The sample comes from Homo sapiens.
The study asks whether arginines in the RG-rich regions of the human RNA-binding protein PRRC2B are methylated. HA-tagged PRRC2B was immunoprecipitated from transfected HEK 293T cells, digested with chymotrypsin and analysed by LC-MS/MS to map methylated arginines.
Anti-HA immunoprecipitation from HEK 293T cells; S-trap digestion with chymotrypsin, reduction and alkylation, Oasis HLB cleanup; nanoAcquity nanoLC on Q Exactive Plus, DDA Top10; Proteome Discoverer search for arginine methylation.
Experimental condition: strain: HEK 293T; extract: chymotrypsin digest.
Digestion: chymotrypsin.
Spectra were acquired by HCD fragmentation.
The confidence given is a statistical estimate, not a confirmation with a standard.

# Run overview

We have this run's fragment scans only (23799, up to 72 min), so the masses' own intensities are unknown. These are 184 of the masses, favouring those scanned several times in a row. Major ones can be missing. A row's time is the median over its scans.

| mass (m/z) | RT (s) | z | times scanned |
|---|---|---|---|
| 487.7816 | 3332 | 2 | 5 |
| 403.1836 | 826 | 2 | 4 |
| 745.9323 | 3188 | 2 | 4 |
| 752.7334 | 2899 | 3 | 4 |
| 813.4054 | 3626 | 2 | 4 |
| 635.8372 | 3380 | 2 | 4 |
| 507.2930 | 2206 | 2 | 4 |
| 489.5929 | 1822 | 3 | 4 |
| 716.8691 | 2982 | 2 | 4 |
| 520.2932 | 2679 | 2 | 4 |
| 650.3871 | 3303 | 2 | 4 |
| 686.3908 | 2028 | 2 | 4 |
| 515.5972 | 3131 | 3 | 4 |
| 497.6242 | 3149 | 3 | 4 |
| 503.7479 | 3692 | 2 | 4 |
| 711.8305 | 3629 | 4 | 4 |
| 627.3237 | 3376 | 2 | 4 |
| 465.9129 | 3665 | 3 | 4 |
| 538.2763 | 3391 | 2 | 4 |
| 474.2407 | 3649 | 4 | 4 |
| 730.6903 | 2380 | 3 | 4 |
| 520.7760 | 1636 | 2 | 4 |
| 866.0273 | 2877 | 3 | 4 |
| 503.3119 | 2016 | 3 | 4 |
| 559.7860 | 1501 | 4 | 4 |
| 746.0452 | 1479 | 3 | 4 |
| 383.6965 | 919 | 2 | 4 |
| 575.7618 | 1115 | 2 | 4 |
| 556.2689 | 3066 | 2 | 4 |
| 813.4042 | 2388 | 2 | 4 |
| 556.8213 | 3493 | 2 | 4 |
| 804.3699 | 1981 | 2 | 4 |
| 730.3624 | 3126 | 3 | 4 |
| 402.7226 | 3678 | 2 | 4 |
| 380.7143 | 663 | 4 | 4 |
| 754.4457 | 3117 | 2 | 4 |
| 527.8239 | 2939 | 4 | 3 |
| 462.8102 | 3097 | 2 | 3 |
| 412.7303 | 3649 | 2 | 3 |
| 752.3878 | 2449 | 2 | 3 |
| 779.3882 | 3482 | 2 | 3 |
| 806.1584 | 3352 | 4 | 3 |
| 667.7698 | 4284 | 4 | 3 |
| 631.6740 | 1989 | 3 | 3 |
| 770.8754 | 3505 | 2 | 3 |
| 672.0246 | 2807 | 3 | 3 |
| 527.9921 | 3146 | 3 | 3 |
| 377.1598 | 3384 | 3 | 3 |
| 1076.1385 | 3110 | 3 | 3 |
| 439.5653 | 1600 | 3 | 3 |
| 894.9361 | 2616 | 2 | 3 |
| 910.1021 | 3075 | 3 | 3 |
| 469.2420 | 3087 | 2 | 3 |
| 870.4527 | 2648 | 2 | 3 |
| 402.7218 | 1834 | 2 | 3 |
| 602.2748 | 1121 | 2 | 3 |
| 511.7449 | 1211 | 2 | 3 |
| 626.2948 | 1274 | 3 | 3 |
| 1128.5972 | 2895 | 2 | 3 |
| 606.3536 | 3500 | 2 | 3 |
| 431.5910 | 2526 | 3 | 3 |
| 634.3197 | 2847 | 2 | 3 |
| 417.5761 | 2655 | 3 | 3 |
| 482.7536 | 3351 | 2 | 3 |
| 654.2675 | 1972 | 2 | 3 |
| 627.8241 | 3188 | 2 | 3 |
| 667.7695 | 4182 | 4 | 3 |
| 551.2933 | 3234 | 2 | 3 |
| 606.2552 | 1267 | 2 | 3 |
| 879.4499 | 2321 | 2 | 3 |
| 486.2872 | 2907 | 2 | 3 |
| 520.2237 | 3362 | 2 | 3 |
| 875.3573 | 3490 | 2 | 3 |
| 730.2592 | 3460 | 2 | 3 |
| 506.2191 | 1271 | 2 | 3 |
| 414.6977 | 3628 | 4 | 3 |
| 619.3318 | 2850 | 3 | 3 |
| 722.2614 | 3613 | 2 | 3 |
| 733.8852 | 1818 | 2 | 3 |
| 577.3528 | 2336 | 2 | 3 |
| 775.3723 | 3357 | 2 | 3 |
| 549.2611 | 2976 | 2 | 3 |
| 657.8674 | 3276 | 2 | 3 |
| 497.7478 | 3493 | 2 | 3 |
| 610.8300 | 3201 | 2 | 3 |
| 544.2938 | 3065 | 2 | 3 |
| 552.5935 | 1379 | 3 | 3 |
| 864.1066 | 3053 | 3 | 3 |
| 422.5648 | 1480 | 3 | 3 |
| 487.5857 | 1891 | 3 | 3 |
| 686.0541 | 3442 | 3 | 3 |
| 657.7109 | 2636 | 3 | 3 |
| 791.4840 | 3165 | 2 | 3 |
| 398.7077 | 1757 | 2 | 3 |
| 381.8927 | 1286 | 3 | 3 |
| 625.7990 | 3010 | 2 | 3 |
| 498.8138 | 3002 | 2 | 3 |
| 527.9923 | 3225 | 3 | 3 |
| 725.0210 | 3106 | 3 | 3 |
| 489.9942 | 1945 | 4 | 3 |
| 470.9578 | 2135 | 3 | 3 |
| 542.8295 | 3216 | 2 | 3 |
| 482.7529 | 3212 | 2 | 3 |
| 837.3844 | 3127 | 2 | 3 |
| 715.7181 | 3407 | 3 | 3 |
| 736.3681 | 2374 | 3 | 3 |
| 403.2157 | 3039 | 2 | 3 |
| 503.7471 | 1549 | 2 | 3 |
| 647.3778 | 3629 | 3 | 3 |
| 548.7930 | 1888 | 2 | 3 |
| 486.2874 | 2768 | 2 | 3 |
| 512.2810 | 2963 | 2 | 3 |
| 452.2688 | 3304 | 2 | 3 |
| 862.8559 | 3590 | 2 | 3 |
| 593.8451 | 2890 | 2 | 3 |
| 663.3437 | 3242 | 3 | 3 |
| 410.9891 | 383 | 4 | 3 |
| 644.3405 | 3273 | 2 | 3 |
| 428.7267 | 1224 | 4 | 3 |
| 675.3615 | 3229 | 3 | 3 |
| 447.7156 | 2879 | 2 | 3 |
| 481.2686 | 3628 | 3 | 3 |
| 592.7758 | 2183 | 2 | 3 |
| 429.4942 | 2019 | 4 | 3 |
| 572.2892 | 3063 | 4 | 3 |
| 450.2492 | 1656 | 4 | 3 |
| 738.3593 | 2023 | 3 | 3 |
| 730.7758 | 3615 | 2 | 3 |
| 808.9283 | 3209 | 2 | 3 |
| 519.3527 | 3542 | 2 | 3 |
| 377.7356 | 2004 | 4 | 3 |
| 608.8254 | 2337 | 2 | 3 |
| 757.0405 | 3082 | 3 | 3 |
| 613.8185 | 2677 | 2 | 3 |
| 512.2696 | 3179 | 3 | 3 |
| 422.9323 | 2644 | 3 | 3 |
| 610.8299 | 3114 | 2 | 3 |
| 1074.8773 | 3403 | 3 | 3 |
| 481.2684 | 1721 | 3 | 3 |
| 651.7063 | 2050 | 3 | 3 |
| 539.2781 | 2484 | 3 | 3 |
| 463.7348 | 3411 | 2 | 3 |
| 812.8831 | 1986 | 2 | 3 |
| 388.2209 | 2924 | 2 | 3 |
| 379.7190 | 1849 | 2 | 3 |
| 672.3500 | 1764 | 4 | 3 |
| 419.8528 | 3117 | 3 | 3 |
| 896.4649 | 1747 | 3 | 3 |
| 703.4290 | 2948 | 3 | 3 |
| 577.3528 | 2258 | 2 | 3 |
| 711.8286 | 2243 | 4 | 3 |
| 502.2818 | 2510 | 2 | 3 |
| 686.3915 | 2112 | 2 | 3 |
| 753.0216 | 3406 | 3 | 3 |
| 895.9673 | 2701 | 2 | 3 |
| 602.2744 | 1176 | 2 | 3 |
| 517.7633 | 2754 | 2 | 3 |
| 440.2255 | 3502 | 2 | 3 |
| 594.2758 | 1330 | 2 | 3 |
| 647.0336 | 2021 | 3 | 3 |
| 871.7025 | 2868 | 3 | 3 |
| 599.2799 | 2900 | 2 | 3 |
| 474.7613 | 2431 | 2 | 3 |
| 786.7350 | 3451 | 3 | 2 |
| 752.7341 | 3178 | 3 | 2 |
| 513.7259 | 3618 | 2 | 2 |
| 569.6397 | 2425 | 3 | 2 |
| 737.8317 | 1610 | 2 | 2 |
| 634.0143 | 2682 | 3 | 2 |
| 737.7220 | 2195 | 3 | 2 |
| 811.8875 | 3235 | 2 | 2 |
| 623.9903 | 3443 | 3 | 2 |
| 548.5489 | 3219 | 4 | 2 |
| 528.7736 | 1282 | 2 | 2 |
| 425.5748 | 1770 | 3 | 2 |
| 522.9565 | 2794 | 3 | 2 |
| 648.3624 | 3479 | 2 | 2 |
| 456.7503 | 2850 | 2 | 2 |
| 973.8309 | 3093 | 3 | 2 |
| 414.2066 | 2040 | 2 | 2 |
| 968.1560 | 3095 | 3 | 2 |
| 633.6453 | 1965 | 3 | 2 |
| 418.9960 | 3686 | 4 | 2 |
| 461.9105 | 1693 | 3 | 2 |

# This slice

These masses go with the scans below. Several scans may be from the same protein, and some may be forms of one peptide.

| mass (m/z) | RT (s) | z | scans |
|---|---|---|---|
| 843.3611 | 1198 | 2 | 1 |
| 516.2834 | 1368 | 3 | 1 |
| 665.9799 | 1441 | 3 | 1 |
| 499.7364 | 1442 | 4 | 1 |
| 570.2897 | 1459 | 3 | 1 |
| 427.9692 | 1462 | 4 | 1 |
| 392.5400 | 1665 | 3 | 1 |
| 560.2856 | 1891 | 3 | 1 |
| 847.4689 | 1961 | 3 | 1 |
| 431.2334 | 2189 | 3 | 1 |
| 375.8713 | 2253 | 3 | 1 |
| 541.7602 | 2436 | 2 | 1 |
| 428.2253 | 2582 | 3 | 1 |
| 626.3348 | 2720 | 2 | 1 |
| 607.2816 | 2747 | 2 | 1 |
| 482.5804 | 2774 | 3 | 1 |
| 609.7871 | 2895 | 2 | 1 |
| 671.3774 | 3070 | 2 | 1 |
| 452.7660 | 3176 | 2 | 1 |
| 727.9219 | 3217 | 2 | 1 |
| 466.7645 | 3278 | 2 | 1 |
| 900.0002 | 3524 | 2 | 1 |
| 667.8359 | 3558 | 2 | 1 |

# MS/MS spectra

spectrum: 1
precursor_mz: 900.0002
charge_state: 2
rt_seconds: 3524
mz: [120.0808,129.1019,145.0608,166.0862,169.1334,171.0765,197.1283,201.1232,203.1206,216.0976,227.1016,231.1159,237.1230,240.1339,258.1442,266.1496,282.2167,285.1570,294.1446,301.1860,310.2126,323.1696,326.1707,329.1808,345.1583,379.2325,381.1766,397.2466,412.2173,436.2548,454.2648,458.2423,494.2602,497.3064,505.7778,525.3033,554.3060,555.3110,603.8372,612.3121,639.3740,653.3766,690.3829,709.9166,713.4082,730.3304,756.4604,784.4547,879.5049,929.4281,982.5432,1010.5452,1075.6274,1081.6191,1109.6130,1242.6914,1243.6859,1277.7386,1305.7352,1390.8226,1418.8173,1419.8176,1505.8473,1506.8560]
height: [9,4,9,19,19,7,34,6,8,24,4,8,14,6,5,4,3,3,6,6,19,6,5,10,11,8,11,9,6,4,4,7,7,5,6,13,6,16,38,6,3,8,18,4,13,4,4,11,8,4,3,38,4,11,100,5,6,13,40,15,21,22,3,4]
ID: MVNLVRAPEVPVISGAF
Est. probability: 99%
Competing matches: -
Protein: Large ribosomal subunit protein mL39 (MRPL39, Q9NYK5)
Matched peaks: F immonium 120.0808; internal SG 145.0608; y1 166.0862; internal VP-CO 169.1334; internal VP 197.1283; internal IS 201.1232; a2 203.1206; internal SGA 216.0976; internal PE 227.1016; b2 231.1159; y2 237.1230; internal ISG-H2O 240.1339; internal ISG 258.1442; y3 294.1446; internal PVI 310.2126; internal PEV 326.1707; internal ISGA 329.1808; b3 345.1583; y4 381.1766; internal PVIS 397.2466; internal PVISG 454.2648; b4 458.2423; y5 494.2602; b9(2+) 505.7778; internal PVISGA 525.3033; b10(2+) 555.3110; b11(2+) 603.8372; b12(2+) 653.3766; y7 690.3829; b13(2+) 709.9166; b6 713.4082; b7 784.4547; a9 982.5432; b9 1010.5452; a10 1081.6191; b10 1109.6130; y12 1242.6914; y12 isotope 1243.6859; a12 1277.7386; b12 1305.7352; a13 1390.8226; b13 1418.8173; b13 isotope 1419.8176; b14 1505.8473; b14 isotope 1506.8560

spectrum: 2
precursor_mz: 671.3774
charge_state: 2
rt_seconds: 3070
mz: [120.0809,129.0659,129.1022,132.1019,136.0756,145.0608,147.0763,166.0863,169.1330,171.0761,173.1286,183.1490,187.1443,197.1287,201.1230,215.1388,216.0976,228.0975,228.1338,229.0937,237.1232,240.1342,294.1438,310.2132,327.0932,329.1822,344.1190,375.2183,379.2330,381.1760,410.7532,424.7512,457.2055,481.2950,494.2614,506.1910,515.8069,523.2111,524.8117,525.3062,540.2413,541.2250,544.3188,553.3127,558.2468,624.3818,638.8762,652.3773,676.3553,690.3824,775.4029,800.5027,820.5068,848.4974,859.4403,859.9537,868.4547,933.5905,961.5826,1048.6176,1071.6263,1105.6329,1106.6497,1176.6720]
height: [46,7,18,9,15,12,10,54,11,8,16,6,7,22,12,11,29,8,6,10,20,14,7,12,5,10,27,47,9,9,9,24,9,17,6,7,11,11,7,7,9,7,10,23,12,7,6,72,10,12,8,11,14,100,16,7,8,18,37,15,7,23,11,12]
Compared with scan 1, the neutral mass is about 457.25 Da lighter. Recurring here: scan 1's y1, y2, y3, y4, y5 and y7. Shifted by that mass, divided by the ion's charge: that scan's b9 to 553.3127 (b5 here), b10 to 652.3773 (b6 here), b11(2+) to 375.2183 (b7(2+) here), b12 to 848.4974 (b8 here), b12(2+) to 424.7512 (b8(2+) here).
ID: VRAPEVPVISGAF
Est. probability: 99%
Competing matches: -
Protein: Large ribosomal subunit protein mL39 (MRPL39, Q9NYK5)
Matched peaks: F immonium 120.0809; internal GA 129.0659; internal SG 145.0608; y1 166.0863; internal VP-CO 169.1330; internal IS-CO 173.1286; internal VP 197.1287; internal IS 201.1230; internal SGA 216.0976; y2 237.1232; y3 294.1438; internal PVI 310.2132; internal ISGA 329.1822; b7(2+) 375.2183; y4 381.1760; b8(2+) 424.7512; b9(2+) 481.2950; y5 494.2614; b10-H2O(2+) 515.8069; b10(2+) 524.8117; internal PVISGA 525.3062; b11-H2O(2+) 544.3188; b5 553.3127; a6 624.3818; b6 652.3773; y7 690.3824; a8 820.5068; b8 848.4974; a9 933.5905; b9 961.5826; b10 1048.6176; b11 1105.6329; b12 1176.6720

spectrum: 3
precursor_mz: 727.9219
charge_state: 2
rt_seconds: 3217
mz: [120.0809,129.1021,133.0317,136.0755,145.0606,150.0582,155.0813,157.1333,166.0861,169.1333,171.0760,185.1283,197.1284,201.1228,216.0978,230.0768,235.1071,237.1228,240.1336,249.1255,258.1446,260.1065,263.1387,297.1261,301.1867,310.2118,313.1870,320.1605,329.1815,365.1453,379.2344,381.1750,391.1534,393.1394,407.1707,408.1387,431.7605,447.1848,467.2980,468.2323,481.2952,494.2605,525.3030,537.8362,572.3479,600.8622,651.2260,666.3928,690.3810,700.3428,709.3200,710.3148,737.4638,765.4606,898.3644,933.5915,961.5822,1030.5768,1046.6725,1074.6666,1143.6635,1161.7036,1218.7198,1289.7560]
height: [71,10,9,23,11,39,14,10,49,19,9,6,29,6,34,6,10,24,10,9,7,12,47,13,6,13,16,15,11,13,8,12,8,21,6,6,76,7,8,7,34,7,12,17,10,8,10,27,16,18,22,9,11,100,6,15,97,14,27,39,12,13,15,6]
Against scan 2, this peptide measures about 113.09 Da heavier. The peaks in common include that scan's y1, y2, y4, y5 and y7. Moved by the same mass, divided by the ion's charge: that scan's b5 to 666.3928 (b6 here), b6 to 765.4606 (b7 here), b7(2+) to 431.7605 (b8(2+) here), b8 to 961.5822 (b9 here), b8(2+) to 481.2952 (b9(2+) here).
ID: LVRAPEVPVISGAF
Est. probability: 99%
Competing matches: -
Protein: Large ribosomal subunit protein mL39 (MRPL39, Q9NYK5)
Matched peaks: F immonium 120.0809; internal SG 145.0606; y1 166.0861; internal VP-CO 169.1333; internal VP 197.1284; internal IS 201.1228; internal SGA 216.0978; y2 237.1228; internal ISG-H2O 240.1336; internal ISG 258.1446; internal PVI 310.2118; internal ISGA 329.1815; y4 381.1750; b8(2+) 431.7605; b9(2+) 481.2952; y5 494.2605; internal PVISGA 525.3030; b10(2+) 537.8362; b11-H2O(2+) 572.3479; b12-H2O(2+) 600.8622; b6 666.3928; y7 690.3810; a7 737.4638; b7 765.4606; a9 933.5915; b9 961.5822; a10 1046.6725; b10 1074.6666; b11 1161.7036; b12 1218.7198; b13 1289.7560

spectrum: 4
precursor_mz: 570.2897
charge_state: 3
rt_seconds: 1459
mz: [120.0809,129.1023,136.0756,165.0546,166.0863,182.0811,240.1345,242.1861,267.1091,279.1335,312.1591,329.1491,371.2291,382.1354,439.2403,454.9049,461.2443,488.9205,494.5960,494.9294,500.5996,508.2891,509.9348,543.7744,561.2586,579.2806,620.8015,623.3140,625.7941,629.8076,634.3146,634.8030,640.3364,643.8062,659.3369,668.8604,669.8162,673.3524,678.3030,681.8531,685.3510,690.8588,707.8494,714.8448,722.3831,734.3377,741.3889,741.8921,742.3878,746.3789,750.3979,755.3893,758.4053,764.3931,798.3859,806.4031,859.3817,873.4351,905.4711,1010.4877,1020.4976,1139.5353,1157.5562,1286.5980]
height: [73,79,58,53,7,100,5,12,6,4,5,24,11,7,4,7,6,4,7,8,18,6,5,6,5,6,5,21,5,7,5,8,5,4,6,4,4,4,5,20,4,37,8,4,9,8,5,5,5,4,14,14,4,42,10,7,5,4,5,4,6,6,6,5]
ID: LKEHDVKKEDGTFY
Est. probability: 99%
Competing matches: -
Protein: Asparagine--tRNA ligase, cytoplasmic (NARS1, O43776)
Matched peaks: F immonium 120.0809; Y immonium 136.0756; y1 182.0811; b2 242.1861; internal EH 267.1091; b5(2+) 312.1591; y2 329.1491; b3 371.2291; internal EHD 382.1354; b4 508.2891; y9(2+) 543.7744; b5 623.3140; b11(2+) 640.3364; y11(2+) 669.8162; b12-H2O(2+) 681.8531; b12(2+) 690.8588; b6 722.3831; y12(2+) 734.3377; b13-H2O(2+) 755.3893; b13(2+) 764.3931; y13(2+) 798.3859; y7 859.3817

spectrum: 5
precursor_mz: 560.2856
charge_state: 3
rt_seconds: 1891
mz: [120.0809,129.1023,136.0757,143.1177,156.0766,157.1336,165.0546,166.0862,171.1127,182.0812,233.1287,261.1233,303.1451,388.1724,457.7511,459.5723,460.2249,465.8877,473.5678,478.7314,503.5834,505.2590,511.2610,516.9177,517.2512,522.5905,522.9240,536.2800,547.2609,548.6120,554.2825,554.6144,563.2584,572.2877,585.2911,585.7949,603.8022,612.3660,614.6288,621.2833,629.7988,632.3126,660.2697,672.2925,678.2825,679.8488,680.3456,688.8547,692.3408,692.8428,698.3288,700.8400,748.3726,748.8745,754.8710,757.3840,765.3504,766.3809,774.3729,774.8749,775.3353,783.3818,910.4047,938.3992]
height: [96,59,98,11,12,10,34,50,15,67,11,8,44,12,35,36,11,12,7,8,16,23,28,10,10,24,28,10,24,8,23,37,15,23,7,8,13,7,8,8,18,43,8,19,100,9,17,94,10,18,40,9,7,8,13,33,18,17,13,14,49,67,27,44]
ID: LGLHDNDRRLADHF
Est. probability: 99%
Competing matches: -
Protein: Putative RNA-binding protein Luc7-like 1 (LUC7L, Q9NQ29) (or a close relative)
Matched peaks: F immonium 120.0809; a2 143.1177; y1 166.0862; b2 171.1127; y2 303.1451; y7(2+) 457.7511; y11(3+) 465.8877; y12(3+) 503.5834; y13(3+) 522.5905; y13(3+) isotope 522.9240; b5 536.2800; p-H2O(3+) 554.2825; p-NH3(3+) 554.6144; y9(2+) 572.2877; y10-NH3(2+) 621.2833; y10(2+) 629.7988; b6-H2O 632.3126; b12-H2O(2+) 679.8488; b12-NH3(2+) 680.3456; b12(2+) 688.8547; y11(2+) 698.3288; b13-H2O(2+) 748.3726; b13-NH3(2+) 748.8745; y12(2+) 754.8710; b13(2+) 757.3840; b7 765.3504; y13-H2O(2+) 774.3729; y13-NH3(2+) 774.8749; y13(2+) 783.3818

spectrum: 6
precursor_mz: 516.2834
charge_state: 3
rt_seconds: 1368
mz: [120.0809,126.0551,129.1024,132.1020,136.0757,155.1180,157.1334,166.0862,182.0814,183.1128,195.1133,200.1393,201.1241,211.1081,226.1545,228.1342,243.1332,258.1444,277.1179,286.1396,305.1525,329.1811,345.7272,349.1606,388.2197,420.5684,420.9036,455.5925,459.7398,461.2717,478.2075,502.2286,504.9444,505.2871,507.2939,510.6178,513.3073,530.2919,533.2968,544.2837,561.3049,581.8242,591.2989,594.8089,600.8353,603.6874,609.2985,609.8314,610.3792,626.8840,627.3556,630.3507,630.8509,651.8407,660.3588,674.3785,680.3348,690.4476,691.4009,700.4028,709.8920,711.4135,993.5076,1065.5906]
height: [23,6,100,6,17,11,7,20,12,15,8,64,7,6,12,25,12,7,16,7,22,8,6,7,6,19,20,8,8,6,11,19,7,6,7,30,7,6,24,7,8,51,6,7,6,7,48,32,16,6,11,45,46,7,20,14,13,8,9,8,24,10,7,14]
ID: NLTPKGKQAPGGHEL
Est. probability: 99%
Competing matches: -
Protein: Asparagine--tRNA ligase, cytoplasmic (NARS1, O43776)
Matched peaks: y1 132.1020; a2 200.1393; b2-NH3 211.1081; b2 228.1342; y2-H2O 243.1332; y6(2+) 305.1525; b3 329.1811; internal PGGH 349.1606; y9-H2O(2+) 459.7398; y11(2+) 561.3049; y6 609.2985; y12(2+) 609.8314; y13-NH3(2+) 651.8407; y13(2+) 660.3588; y7 680.3348; y10 993.5076

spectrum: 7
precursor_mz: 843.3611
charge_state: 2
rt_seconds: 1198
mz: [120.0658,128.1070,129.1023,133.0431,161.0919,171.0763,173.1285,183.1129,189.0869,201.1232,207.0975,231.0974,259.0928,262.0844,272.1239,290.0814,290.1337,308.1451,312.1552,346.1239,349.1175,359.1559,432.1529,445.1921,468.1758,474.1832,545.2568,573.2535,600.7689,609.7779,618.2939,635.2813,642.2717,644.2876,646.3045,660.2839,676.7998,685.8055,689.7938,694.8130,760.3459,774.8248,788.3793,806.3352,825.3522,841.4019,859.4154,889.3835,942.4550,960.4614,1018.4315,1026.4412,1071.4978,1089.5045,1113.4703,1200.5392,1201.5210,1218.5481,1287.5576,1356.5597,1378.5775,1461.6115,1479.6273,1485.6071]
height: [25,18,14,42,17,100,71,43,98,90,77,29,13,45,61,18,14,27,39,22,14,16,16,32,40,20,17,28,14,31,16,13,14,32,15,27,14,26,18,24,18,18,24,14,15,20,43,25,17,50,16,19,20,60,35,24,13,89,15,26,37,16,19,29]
ID: VTEDQSKATEEC(+57.02)TST
Est. probability: 99%
Competing matches: -
Protein: Large ribosomal subunit protein mL39 (MRPL39, Q9NYK5)
Matched peaks: y1 120.0658; C(cam) immonium 133.0431; a2 173.1285; b2-H2O 183.1129; y2-H2O 189.0869; b2 201.1232; y2 207.0975; internal TE 231.0974; internal EE 259.0928; internal C(+57.02)T 262.0844; internal EC(+57.02) 290.0814; y3-H2O 290.1337; y3 308.1451; b3-H2O 312.1552; internal TED 346.1239; internal C(+57.02)TS 349.1175; b4 445.1921; y4 468.1758; internal TEDQ 474.1832; b10(2+) 545.2568; b5 573.2535; b11-H2O(2+) 600.7689; b11(2+) 609.7779; b6-H2O 642.2717; b6 660.2839; b12(2+) 689.7938; b14-H2O(2+) 774.8248; b7 788.3793; b8-H2O 841.4019; b8 859.4154; b9-H2O 942.4550; b9 960.4614; y9 1026.4412; b10-H2O 1071.4978; b10 1089.5045; y10 1113.4703; b11-H2O 1200.5392; b11-NH3 1201.5210; b11 1218.5481; y12 1356.5597; b12 1378.5775; b13-H2O 1461.6115; b13 1479.6273; y13 1485.6071

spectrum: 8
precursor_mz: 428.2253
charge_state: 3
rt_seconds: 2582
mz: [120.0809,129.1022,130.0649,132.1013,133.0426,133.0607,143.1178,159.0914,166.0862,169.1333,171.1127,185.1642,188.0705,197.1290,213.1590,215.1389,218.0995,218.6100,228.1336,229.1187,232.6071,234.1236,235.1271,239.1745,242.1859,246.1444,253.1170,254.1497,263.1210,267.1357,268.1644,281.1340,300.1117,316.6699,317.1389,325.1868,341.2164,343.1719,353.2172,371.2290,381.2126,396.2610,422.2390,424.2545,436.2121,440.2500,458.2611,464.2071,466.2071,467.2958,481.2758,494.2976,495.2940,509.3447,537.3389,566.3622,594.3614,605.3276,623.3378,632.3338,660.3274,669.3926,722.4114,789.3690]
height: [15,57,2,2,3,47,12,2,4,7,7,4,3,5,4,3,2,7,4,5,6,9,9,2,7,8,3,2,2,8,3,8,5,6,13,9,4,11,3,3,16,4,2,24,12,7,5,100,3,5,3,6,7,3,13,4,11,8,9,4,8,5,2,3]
ID: C(+57.02)RFPVEIKSF
Est. probability: 99%
Competing matches: -
Protein: Asparagine--tRNA ligase, cytoplasmic (NARS1, O43776)
Matched peaks: F immonium 120.0809; a1 133.0426; y1 166.0862; b3(2+) 232.6071; y2 253.1170; b4(2+) 281.1340; b2-NH3 300.1117; b2 317.1389; internal EIK-H2O 353.2172; internal EIK 371.2290; y3 381.2126; a3 436.2121; internal EIKS 458.2611; b3 464.2071; y4 494.2976; y5-H2O 605.3276; y5 623.3378; a5 632.3338; b5 660.3274; y6 722.4114; b6 789.3690

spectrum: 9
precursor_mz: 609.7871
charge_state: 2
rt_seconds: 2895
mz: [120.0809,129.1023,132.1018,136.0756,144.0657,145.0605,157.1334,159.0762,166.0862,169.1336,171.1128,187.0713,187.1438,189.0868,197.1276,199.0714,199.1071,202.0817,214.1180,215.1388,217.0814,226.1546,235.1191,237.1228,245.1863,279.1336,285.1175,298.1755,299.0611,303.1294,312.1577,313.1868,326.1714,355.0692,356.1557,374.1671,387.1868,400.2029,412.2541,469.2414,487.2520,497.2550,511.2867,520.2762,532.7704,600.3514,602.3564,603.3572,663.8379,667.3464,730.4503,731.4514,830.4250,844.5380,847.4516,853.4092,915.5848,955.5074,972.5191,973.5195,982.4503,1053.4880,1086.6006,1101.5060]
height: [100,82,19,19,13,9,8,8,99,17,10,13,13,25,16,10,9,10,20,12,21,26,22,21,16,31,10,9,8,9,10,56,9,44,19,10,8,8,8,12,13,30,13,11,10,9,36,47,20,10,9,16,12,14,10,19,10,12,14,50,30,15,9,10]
ID: KLDYFGEEAF
Est. probability: 99%
Competing matches: -
Protein: Asparagine--tRNA ligase, cytoplasmic (NARS1, O43776)
Matched peaks: F immonium 120.0809; Y immonium 136.0756; y1 166.0862; y2 237.1228; b4 520.2762; b5 667.3464; b7 853.4092; b8 982.4503; b9 1053.4880

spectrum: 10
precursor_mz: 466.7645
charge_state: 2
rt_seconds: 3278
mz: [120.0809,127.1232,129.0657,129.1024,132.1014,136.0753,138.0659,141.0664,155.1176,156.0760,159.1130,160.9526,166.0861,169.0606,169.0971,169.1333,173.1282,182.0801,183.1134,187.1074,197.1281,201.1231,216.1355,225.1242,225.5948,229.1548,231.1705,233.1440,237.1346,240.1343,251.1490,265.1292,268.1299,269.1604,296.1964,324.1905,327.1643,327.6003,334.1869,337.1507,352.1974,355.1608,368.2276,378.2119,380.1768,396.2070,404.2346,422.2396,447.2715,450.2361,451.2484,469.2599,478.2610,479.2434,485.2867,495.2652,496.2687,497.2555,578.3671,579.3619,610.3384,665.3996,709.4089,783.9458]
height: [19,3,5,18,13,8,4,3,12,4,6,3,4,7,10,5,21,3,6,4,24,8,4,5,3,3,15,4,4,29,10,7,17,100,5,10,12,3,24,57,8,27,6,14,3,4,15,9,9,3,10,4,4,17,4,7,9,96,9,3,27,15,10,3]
ID: (-17.03)-QGVSLPVHL
Est. probability: 99%
Competing matches: -
Protein: Large ribosomal subunit protein mL39 (MRPL39, Q9NYK5)
Matched peaks: y1 132.1014; a2 141.0664; b2 169.0606; y4(2+) 233.1440; a3 240.1343; y2-H2O 251.1490; b3 268.1299; y2 269.1604; a4 327.1643; internal PVH 334.1869; b4-H2O 337.1507; b4 355.1608; y3 368.2276; y4-H2O 447.2715; b5-H2O 450.2361; y5 578.3671; y6 665.3996

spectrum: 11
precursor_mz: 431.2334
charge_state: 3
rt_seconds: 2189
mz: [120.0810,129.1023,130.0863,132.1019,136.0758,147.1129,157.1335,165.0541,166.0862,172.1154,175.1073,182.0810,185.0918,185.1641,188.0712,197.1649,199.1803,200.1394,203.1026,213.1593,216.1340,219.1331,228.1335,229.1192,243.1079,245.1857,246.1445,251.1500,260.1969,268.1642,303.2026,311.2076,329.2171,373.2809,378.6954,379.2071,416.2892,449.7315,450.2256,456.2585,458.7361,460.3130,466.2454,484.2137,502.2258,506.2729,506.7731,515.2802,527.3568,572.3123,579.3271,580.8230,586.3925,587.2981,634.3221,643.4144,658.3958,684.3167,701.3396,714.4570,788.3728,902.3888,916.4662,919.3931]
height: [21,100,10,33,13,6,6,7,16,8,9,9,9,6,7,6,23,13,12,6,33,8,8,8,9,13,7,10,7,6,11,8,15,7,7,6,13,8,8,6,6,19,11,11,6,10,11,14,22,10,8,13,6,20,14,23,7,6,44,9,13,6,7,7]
ID: MIRGENMSKIL
Est. probability: 99%
Competing matches: -
Protein: Asparagine--tRNA ligase, cytoplasmic (NARS1, O43776)
Matched peaks: y1 132.1019; y2 245.1857; internal SKI-H2O 311.2076; internal SKI 329.2171; y3 373.2809; internal IRGE 456.2585; y4 460.3130; y9-H2O(2+) 515.2802; y10-NH3(2+) 572.3123; y10(2+) 580.8230; b5 587.2981; b6-NH3 684.3167; b6 701.3396; b8-NH3 902.3888

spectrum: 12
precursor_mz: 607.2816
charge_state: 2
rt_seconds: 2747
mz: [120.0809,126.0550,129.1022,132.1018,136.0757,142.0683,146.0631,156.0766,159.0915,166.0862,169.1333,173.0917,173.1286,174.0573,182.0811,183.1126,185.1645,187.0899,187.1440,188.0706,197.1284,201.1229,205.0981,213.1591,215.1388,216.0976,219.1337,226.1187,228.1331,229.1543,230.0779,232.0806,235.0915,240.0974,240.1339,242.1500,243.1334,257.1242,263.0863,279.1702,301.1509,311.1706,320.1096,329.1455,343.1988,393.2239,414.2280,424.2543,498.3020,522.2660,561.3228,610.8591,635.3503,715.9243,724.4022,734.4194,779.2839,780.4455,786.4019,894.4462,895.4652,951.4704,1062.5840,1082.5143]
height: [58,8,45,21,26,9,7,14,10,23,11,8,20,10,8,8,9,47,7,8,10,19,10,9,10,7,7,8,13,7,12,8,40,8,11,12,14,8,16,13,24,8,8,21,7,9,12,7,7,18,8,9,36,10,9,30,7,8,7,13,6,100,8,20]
ID: MMGC(+57.02)VIERAF
Est. probability: 99%
Competing matches: -
Protein: Large ribosomal subunit protein mL39 (MRPL39, Q9NYK5)
Matched peaks: F immonium 120.0809; y1 166.0862; a2 235.0915; b2 263.0863; b3 320.1096; y3 393.2239; internal VIER 498.3020; y4 522.2660; y5 635.3503; y6 734.4194; y7 894.4462; y8 951.4704; y9 1082.5143

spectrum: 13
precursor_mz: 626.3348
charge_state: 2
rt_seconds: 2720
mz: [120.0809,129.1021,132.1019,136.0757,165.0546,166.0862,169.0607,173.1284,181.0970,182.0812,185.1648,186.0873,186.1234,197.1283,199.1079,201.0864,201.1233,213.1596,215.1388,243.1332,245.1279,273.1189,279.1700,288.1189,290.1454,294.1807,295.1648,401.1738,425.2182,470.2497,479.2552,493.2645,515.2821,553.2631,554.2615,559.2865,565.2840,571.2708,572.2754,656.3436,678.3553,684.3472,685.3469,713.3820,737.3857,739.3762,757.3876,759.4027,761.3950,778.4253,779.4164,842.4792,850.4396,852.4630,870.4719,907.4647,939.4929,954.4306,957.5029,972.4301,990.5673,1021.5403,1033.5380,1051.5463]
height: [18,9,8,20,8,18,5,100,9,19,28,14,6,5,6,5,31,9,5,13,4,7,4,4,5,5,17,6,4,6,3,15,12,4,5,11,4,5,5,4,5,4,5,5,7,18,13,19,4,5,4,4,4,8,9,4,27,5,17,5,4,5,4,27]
ID: TVGKEPFPTIY
Est. probability: 99%
Competing matches: -
Protein: Asparagine--tRNA ligase, cytoplasmic (NARS1, O43776)
Matched peaks: F immonium 120.0809; Y immonium 136.0757; a2 173.1284; internal PT-H2O 181.0970; y1 182.0812; internal GK 186.1234; internal TI-H2O 197.1283; internal PT 199.1079; b2 201.1233; internal TI 215.1388; internal PF 245.1279; y2 295.1648; b9-H2O(2+) 470.2497; b9(2+) 479.2552; y4 493.2645; b5 515.2821; y6 737.3857; b7 759.4027; b9-H2O 939.4929; b9 957.5029; y9-H2O 1033.5380; y9 1051.5463

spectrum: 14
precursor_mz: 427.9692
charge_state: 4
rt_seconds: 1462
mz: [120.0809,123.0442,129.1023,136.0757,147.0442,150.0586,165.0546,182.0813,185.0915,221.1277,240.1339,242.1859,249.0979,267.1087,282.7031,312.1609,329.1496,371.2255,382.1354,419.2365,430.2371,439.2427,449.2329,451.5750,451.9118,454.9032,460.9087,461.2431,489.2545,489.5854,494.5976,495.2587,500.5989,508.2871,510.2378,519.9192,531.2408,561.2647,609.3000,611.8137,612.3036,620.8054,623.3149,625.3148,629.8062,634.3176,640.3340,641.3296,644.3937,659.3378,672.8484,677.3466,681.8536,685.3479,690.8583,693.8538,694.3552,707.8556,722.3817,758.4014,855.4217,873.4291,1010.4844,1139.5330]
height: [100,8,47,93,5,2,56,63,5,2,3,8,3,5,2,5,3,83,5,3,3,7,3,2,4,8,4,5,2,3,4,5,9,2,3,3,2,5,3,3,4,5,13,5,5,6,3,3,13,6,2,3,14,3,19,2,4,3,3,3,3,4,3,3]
Same neutral mass as scan 4, in a different charge state and at about the same time. Recurring here: scan 4's b4, b5, b5(2+), b6, b11(2+), b12(2+), y1 and y2.
ID: LKEHDVKKEDGTFY
Est. probability: 98%
Competing matches: -
Protein: Asparagine--tRNA ligase, cytoplasmic (NARS1, O43776)
Matched peaks: F immonium 120.0809; Y immonium 136.0757; y1 182.0813; b2 242.1859; internal EH-H2O 249.0979; internal EH 267.1087; b5(2+) 312.1609; y2 329.1496; b3 371.2255; internal EHD 382.1354; b12(3+) 460.9087; b12(3+) isotope 461.2431; b4 508.2871; b5 623.3149; b11(2+) 640.3340; b12-H2O(2+) 681.8536; b12(2+) 690.8583; b6 722.3817

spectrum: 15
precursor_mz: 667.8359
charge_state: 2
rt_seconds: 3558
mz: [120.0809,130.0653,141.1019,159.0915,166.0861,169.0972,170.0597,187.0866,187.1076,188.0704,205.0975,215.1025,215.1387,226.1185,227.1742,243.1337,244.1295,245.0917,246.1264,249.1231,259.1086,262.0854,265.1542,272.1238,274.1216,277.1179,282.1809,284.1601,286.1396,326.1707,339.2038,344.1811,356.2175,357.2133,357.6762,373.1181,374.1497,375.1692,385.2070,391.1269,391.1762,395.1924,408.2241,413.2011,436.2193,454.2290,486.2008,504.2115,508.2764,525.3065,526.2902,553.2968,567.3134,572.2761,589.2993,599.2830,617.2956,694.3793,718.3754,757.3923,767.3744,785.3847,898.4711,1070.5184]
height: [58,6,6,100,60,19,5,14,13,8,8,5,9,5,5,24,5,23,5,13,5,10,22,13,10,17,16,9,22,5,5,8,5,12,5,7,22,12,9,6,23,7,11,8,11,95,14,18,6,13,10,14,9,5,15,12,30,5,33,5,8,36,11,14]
ID: LETC(+57.02)LPALGDVF
Est. probability: 99%
Competing matches: -
Protein: Asparagine--tRNA ligase, cytoplasmic (NARS1, O43776)
Matched peaks: F immonium 120.0809; y1 166.0861; a2 215.1387; b2 243.1337; y2 265.1542; internal GDV 272.1238; internal LPA 282.1809; internal LGD 286.1396; b3-H2O 326.1707; internal PALG 339.2038; b3 344.1811; internal ETC(+57.02)-H2O 373.1181; internal TC(+57.02)L 375.1692; internal LGDV 385.2070; internal ETC(+57.02) 391.1269; internal PALGD 454.2290; b4-H2O 486.2008; b4 504.2115; internal PALGDV 553.2968; a5 589.2993; b5-H2O 599.2830; b5 617.2956; y7 718.3754; a7 757.3923; b7-H2O 767.3744; b7 785.3847; b8 898.4711; b10 1070.5184

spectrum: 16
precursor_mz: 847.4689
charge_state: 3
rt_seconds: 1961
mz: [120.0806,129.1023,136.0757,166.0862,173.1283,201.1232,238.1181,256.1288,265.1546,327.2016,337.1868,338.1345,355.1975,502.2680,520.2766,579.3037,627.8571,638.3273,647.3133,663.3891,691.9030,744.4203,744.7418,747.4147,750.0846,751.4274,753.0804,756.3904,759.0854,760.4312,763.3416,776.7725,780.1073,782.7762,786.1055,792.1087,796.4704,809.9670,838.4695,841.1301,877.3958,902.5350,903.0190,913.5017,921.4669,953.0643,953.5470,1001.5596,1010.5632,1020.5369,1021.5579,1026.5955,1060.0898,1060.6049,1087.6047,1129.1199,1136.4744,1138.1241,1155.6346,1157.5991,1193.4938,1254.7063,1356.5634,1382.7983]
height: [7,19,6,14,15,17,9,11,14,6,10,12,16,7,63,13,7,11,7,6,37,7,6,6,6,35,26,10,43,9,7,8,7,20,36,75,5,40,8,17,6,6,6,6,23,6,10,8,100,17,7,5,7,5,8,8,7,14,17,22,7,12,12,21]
ID: SLTPRTEKIEVKHVGKTDPGTVF isolated at M+1
Est. probability: 99%
Competing matches: -
Protein: Large ribosomal subunit protein mL39 (MRPL39, Q9NYK5)
Matched peaks: F immonium 120.0806; y1 166.0862; a2 173.1283; b2 201.1232; internal PGT-H2O 238.1181; internal PGT 256.1288; y2 265.1546; internal PGTV 355.1975; y5-H2O 502.2680; y5 520.2766; y11(2+) 579.3037; b11(2+) 627.8571; b12(2+) 691.9030; b13-H2O(2+) 751.4274; b13(2+) 760.4312; b14(2+) 809.9670; p-H2O(3+) 841.1301; b8 913.5017; y9 921.4669; b18-H2O(2+) 1001.5596; b18(2+) 1010.5632; y10 1020.5369; b9 1026.5955; b20(2+) 1087.6047; b21-H2O(2+) 1129.1199; b21(2+) 1138.1241; b10 1155.6346; y11 1157.5991; b11 1254.7063; b12 1382.7983

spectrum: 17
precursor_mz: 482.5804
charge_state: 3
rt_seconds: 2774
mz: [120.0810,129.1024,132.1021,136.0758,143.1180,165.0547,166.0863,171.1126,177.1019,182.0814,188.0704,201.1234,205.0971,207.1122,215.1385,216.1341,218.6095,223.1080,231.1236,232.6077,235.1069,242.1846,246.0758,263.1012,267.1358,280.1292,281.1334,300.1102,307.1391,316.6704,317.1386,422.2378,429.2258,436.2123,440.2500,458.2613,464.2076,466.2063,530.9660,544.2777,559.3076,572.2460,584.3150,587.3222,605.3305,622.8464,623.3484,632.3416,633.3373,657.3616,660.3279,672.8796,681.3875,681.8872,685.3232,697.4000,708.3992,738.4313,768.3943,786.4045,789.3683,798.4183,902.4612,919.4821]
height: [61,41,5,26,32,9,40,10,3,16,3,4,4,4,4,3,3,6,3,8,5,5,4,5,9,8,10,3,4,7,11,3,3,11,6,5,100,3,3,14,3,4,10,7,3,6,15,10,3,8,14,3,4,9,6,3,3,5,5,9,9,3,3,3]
Compared with scan 8, this peptide measures about 163.07 Da heavier. Recurring here: that scan's b2, b3, b3(2+), b4(2+), b5 and b6. Shifted by that mass: that scan's y3 to 544.2777 (y4 here), y4 to 657.3616 (y5 here), y5 to 786.4045 (y6 here).
ID: C(+57.02)RFPVEIKSFY
Est. probability: 99%
Competing matches: -
Protein: Asparagine--tRNA ligase, cytoplasmic (NARS1, O43776)
Matched peaks: F immonium 120.0810; Y immonium 136.0758; y1 182.0814; internal SF-CO 207.1122; internal KS 216.1341; b3(2+) 232.6077; internal SF 235.1069; internal IK 242.1846; b4(2+) 281.1334; b2-NH3 300.1102; b2 317.1386; a3 436.2123; internal EIKS 458.2613; b3 464.2076; y4 544.2777; y5 657.3616; b5 660.3279; y6-H2O 768.3943; y6 786.4045; b6 789.3683; b7 902.4612

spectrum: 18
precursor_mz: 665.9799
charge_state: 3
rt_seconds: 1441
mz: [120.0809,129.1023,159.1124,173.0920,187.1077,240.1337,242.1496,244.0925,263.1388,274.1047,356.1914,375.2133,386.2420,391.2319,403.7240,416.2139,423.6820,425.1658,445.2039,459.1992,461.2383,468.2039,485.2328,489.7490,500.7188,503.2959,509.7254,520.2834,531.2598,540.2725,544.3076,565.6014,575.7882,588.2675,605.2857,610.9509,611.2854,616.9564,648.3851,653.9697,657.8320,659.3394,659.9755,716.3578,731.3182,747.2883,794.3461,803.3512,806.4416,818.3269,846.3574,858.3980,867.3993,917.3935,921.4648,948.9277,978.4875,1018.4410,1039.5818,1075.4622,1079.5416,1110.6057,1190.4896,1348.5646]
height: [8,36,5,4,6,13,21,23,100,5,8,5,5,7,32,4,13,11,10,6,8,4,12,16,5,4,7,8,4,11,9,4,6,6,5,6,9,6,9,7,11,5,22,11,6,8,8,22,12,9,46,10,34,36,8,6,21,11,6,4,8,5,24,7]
ID: VSDREGSDATGDGTKEKPF
Est. probability: 99%
Competing matches: -
Protein: Asparagine--tRNA ligase, cytoplasmic (NARS1, O43776)
Matched peaks: F immonium 120.0809; a2 159.1124; internal AT 173.0920; b2 187.1077; y2 263.1388; internal EGS 274.1047; y6(2+) 375.2133; internal KEK 386.2420; y3 391.2319; y7(2+) 403.7240; internal GTKE 416.2139; b8(2+) 423.6820; b9(2+) 459.1992; y8(2+) 461.2383; y9(2+) 489.7490; b10-H2O(2+) 500.7188; b10(2+) 509.7254; y10-H2O(2+) 531.2598; y10(2+) 540.2725; y16(3+) 565.6014; y11(2+) 575.7882; p-H2O(3+) 659.9755; b16-H2O(2+) 794.3461; b16(2+) 803.3512; y7 806.4416; b8 846.3574; b17-H2O(2+) 858.3980; b17(2+) 867.3993; b9 917.3935; y8 921.4648; y18(2+) 948.9277; y9 978.4875; b10 1018.4410; b11 1075.4622; y10 1079.5416; b12 1190.4896; b14 1348.5646

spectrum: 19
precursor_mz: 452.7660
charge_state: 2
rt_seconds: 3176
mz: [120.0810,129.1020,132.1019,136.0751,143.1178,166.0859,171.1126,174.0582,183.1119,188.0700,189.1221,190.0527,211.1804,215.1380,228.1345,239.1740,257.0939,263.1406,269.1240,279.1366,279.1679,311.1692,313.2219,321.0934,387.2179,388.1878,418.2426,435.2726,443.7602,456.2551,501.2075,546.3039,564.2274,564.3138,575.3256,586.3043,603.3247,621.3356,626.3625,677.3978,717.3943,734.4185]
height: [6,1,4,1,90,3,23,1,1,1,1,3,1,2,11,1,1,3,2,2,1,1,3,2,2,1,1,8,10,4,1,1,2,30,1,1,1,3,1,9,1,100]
ID: GLGLERFL
Est. probability: 99%
Competing matches: -
Protein: Asparagine--tRNA ligase, cytoplasmic (NARS1, O43776)
Matched peaks: F immonium 120.0810; y1 132.1019; a2 143.1178; b2 171.1126; b3 228.1345; y2 279.1679; b7(2+) 387.2179; y3-NH3 418.2426; y3 435.2726; p-H2O(2+) 443.7602; internal GLER 456.2551; y4-H2O 546.3039; y4 564.3138; b6 626.3625; y5 677.3978; y6-NH3 717.3943; y6 734.4185

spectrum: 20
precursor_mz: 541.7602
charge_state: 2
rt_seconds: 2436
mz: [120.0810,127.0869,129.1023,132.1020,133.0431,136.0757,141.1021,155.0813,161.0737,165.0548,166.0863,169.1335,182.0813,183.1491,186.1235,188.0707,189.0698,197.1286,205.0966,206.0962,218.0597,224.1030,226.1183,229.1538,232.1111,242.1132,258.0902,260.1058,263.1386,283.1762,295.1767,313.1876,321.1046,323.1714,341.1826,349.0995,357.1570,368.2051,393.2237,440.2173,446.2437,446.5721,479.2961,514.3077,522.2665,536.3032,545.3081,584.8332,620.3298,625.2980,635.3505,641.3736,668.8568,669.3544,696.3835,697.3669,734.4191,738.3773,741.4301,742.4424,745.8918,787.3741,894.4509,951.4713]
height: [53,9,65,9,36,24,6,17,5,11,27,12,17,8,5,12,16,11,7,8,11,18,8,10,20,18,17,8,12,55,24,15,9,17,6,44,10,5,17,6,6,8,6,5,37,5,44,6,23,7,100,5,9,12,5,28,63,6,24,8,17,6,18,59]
Relative to scan 12, this peptide measures about 131.04 Da lighter. Recurring here: that scan's y1, y3, y4, y5, y6, y7 and y8. Shifted by that mass: that scan's b3 to 189.0698 (b2 here).
ID: MGC(+57.02)VIERAF
Est. probability: 99%
Competing matches: -
Protein: Large ribosomal subunit protein mL39 (MRPL39, Q9NYK5)
Matched peaks: F immonium 120.0810; C(cam) immonium 133.0431; a2 161.0737; y1 166.0863; b2 189.0698; a3 321.1046; b3 349.0995; y3 393.2237; y4 522.2665; y5 635.3505; y6 734.4191; y7 894.4509; y8 951.4713

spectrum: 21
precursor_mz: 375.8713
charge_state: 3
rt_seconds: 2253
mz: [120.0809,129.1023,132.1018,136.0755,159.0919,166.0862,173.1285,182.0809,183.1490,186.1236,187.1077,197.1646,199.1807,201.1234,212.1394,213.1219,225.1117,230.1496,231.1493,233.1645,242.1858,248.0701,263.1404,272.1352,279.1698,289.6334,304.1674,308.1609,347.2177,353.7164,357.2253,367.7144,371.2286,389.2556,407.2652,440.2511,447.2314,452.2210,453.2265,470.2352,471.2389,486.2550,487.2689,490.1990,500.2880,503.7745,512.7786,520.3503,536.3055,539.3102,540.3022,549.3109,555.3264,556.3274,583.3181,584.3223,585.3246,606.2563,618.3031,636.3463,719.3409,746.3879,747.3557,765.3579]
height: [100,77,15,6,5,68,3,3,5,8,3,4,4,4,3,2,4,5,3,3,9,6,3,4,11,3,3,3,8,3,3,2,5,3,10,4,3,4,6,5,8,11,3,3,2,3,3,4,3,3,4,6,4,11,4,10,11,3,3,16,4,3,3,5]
ID: TKSC(+57.02)EIKFL
Est. probability: 99%
Competing matches: -
Protein: Large ribosomal subunit protein mL39 (MRPL39, Q9NYK5)
Matched peaks: F immonium 120.0809; y1 132.1018; b3(2+) 159.0919; b2-H2O 212.1394; b2-NH3 213.1219; b2 230.1496; y2 279.1698; internal EIK 371.2286; y3-H2O 389.2556; y3 407.2652; internal SC(+57.02)EI 490.1990; y8-H2O(2+) 503.7745; y8(2+) 512.7786; y4 520.3503; b5 606.2563; b6 719.3409

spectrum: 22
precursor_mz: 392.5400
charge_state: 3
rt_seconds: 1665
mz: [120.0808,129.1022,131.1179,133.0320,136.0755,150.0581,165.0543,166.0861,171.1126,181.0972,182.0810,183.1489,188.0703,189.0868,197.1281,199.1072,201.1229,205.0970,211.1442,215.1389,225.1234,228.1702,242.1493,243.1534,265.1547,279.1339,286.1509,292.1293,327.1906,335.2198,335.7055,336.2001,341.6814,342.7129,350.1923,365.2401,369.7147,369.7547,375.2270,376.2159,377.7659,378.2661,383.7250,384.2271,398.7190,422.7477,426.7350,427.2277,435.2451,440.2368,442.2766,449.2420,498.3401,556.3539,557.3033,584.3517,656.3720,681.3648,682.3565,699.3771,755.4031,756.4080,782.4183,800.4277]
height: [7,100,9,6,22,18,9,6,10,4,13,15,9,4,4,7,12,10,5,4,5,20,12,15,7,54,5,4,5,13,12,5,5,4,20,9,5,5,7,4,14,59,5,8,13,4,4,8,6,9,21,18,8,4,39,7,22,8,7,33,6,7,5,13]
ID: KREGIDPTPY
Est. probability: 99%
Competing matches: -
Protein: Asparagine--tRNA ligase, cytoplasmic (NARS1, O43776)
Matched peaks: Y immonium 136.0755; y1 182.0810; y2 279.1339; b6-NH3(2+) 341.6814; b6(2+) 350.1923; b7(2+) 398.7190; b8-H2O(2+) 440.2368; b8(2+) 449.2420; a5 556.3539; b5 584.3517; b6-H2O 681.3648; b6-NH3 682.3565; b6 699.3771

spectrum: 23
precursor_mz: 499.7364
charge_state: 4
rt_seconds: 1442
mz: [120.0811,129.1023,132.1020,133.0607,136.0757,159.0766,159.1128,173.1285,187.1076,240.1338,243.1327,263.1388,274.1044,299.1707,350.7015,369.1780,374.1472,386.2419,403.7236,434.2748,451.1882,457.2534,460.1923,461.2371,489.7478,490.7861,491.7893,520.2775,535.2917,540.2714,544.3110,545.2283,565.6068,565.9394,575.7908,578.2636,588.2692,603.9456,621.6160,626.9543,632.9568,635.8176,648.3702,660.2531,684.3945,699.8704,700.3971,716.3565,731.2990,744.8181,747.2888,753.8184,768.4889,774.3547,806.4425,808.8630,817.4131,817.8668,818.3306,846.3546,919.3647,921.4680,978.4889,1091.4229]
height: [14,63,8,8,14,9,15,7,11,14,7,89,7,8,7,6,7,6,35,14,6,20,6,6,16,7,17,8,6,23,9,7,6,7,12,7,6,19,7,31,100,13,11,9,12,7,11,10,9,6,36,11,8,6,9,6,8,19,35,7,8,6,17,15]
Same neutral mass as scan 18, in a different charge state and at about the same time. Shared peaks include scan 18's y7(2+), y8, y8(2+), y9, y9(2+), y10(2+), y11(2+) and y16(3+).
ID: VSDREGSDATGDGTKEKPF
Est. probability: 99%
Competing matches: -
Protein: Asparagine--tRNA ligase, cytoplasmic (NARS1, O43776)
Matched peaks: F immonium 120.0811; internal TG 159.0766; a2 159.1128; b2 187.1076; y2 263.1388; internal EGS 274.1044; internal KEK 386.2419; y7(2+) 403.7236; y8(2+) 461.2371; y9(2+) 489.7478; y4 520.2775; y10(2+) 540.2714; y16(3+) 565.6068; y16(3+) isotope 565.9394; y11(2+) 575.7908; y17(3+) 603.9456; y18(3+) 632.9568; y5 648.3702; y7 806.4425; b8 846.3546; y8 921.4680; y9 978.4889

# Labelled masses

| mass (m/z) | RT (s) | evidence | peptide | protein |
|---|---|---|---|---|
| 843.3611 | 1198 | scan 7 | VTEDQSKATEEC(+57.02)TST | MRPL39 |
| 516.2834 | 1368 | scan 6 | NLTPKGKQAPGGHEL | NARS1 |
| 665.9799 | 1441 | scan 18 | VSDREGSDATGDGTKEKPF | NARS1 |
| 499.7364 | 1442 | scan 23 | VSDREGSDATGDGTKEKPF | NARS1 |
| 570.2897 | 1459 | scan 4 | LKEHDVKKEDGTFY | NARS1 |
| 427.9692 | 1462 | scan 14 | LKEHDVKKEDGTFY | NARS1 |
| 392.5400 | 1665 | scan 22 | KREGIDPTPY | NARS1 |
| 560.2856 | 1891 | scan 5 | LGLHDNDRRLADHF | LUC7L (or a close relative) |
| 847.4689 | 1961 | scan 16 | SLTPRTEKIEVKHVGKTDPGTVF isolated at M+1 | MRPL39 |
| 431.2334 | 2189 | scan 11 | MIRGENMSKIL | NARS1 |
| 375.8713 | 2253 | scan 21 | TKSC(+57.02)EIKFL | MRPL39 |
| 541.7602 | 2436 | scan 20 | MGC(+57.02)VIERAF | MRPL39 |
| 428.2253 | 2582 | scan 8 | C(+57.02)RFPVEIKSF | NARS1 |
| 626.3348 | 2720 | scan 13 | TVGKEPFPTIY | NARS1 |
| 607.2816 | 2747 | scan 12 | MMGC(+57.02)VIERAF | MRPL39 |
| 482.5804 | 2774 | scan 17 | C(+57.02)RFPVEIKSFY | NARS1 |
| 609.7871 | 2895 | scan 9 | KLDYFGEEAF | NARS1 |
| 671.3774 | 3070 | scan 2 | VRAPEVPVISGAF | MRPL39 |
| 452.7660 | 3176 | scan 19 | GLGLERFL | NARS1 |
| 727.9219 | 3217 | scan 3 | LVRAPEVPVISGAF | MRPL39 |
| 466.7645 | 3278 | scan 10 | (-17.03)-QGVSLPVHL | MRPL39 |
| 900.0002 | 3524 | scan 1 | MVNLVRAPEVPVISGAF | MRPL39 |
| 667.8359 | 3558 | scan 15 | LETC(+57.02)LPALGDVF | NARS1 |

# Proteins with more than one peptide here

- Scans 1, 2, 3, 7, 10, 12, 16, 20 and 21: 9 peptides of Large ribosomal subunit protein mL39 (MRPL39, Q9NYK5). These scans cover residues 57-79, 120-128, 149-158, 163-179, 298-306 and 324-338 of its 338 residues.
- Scans 4, 6, 8, 9, 11, 13, 14, 15, 17, 18, 19, 22 and 23: 11 peptides of Asparagine--tRNA ligase, cytoplasmic (NARS1, O43776). These scans cover residues 8-26, 35-45, 186-200, 236-246, 286-295, 304-315, 400-413, 438-448, 490-499 and 517-524 of its 548 residues.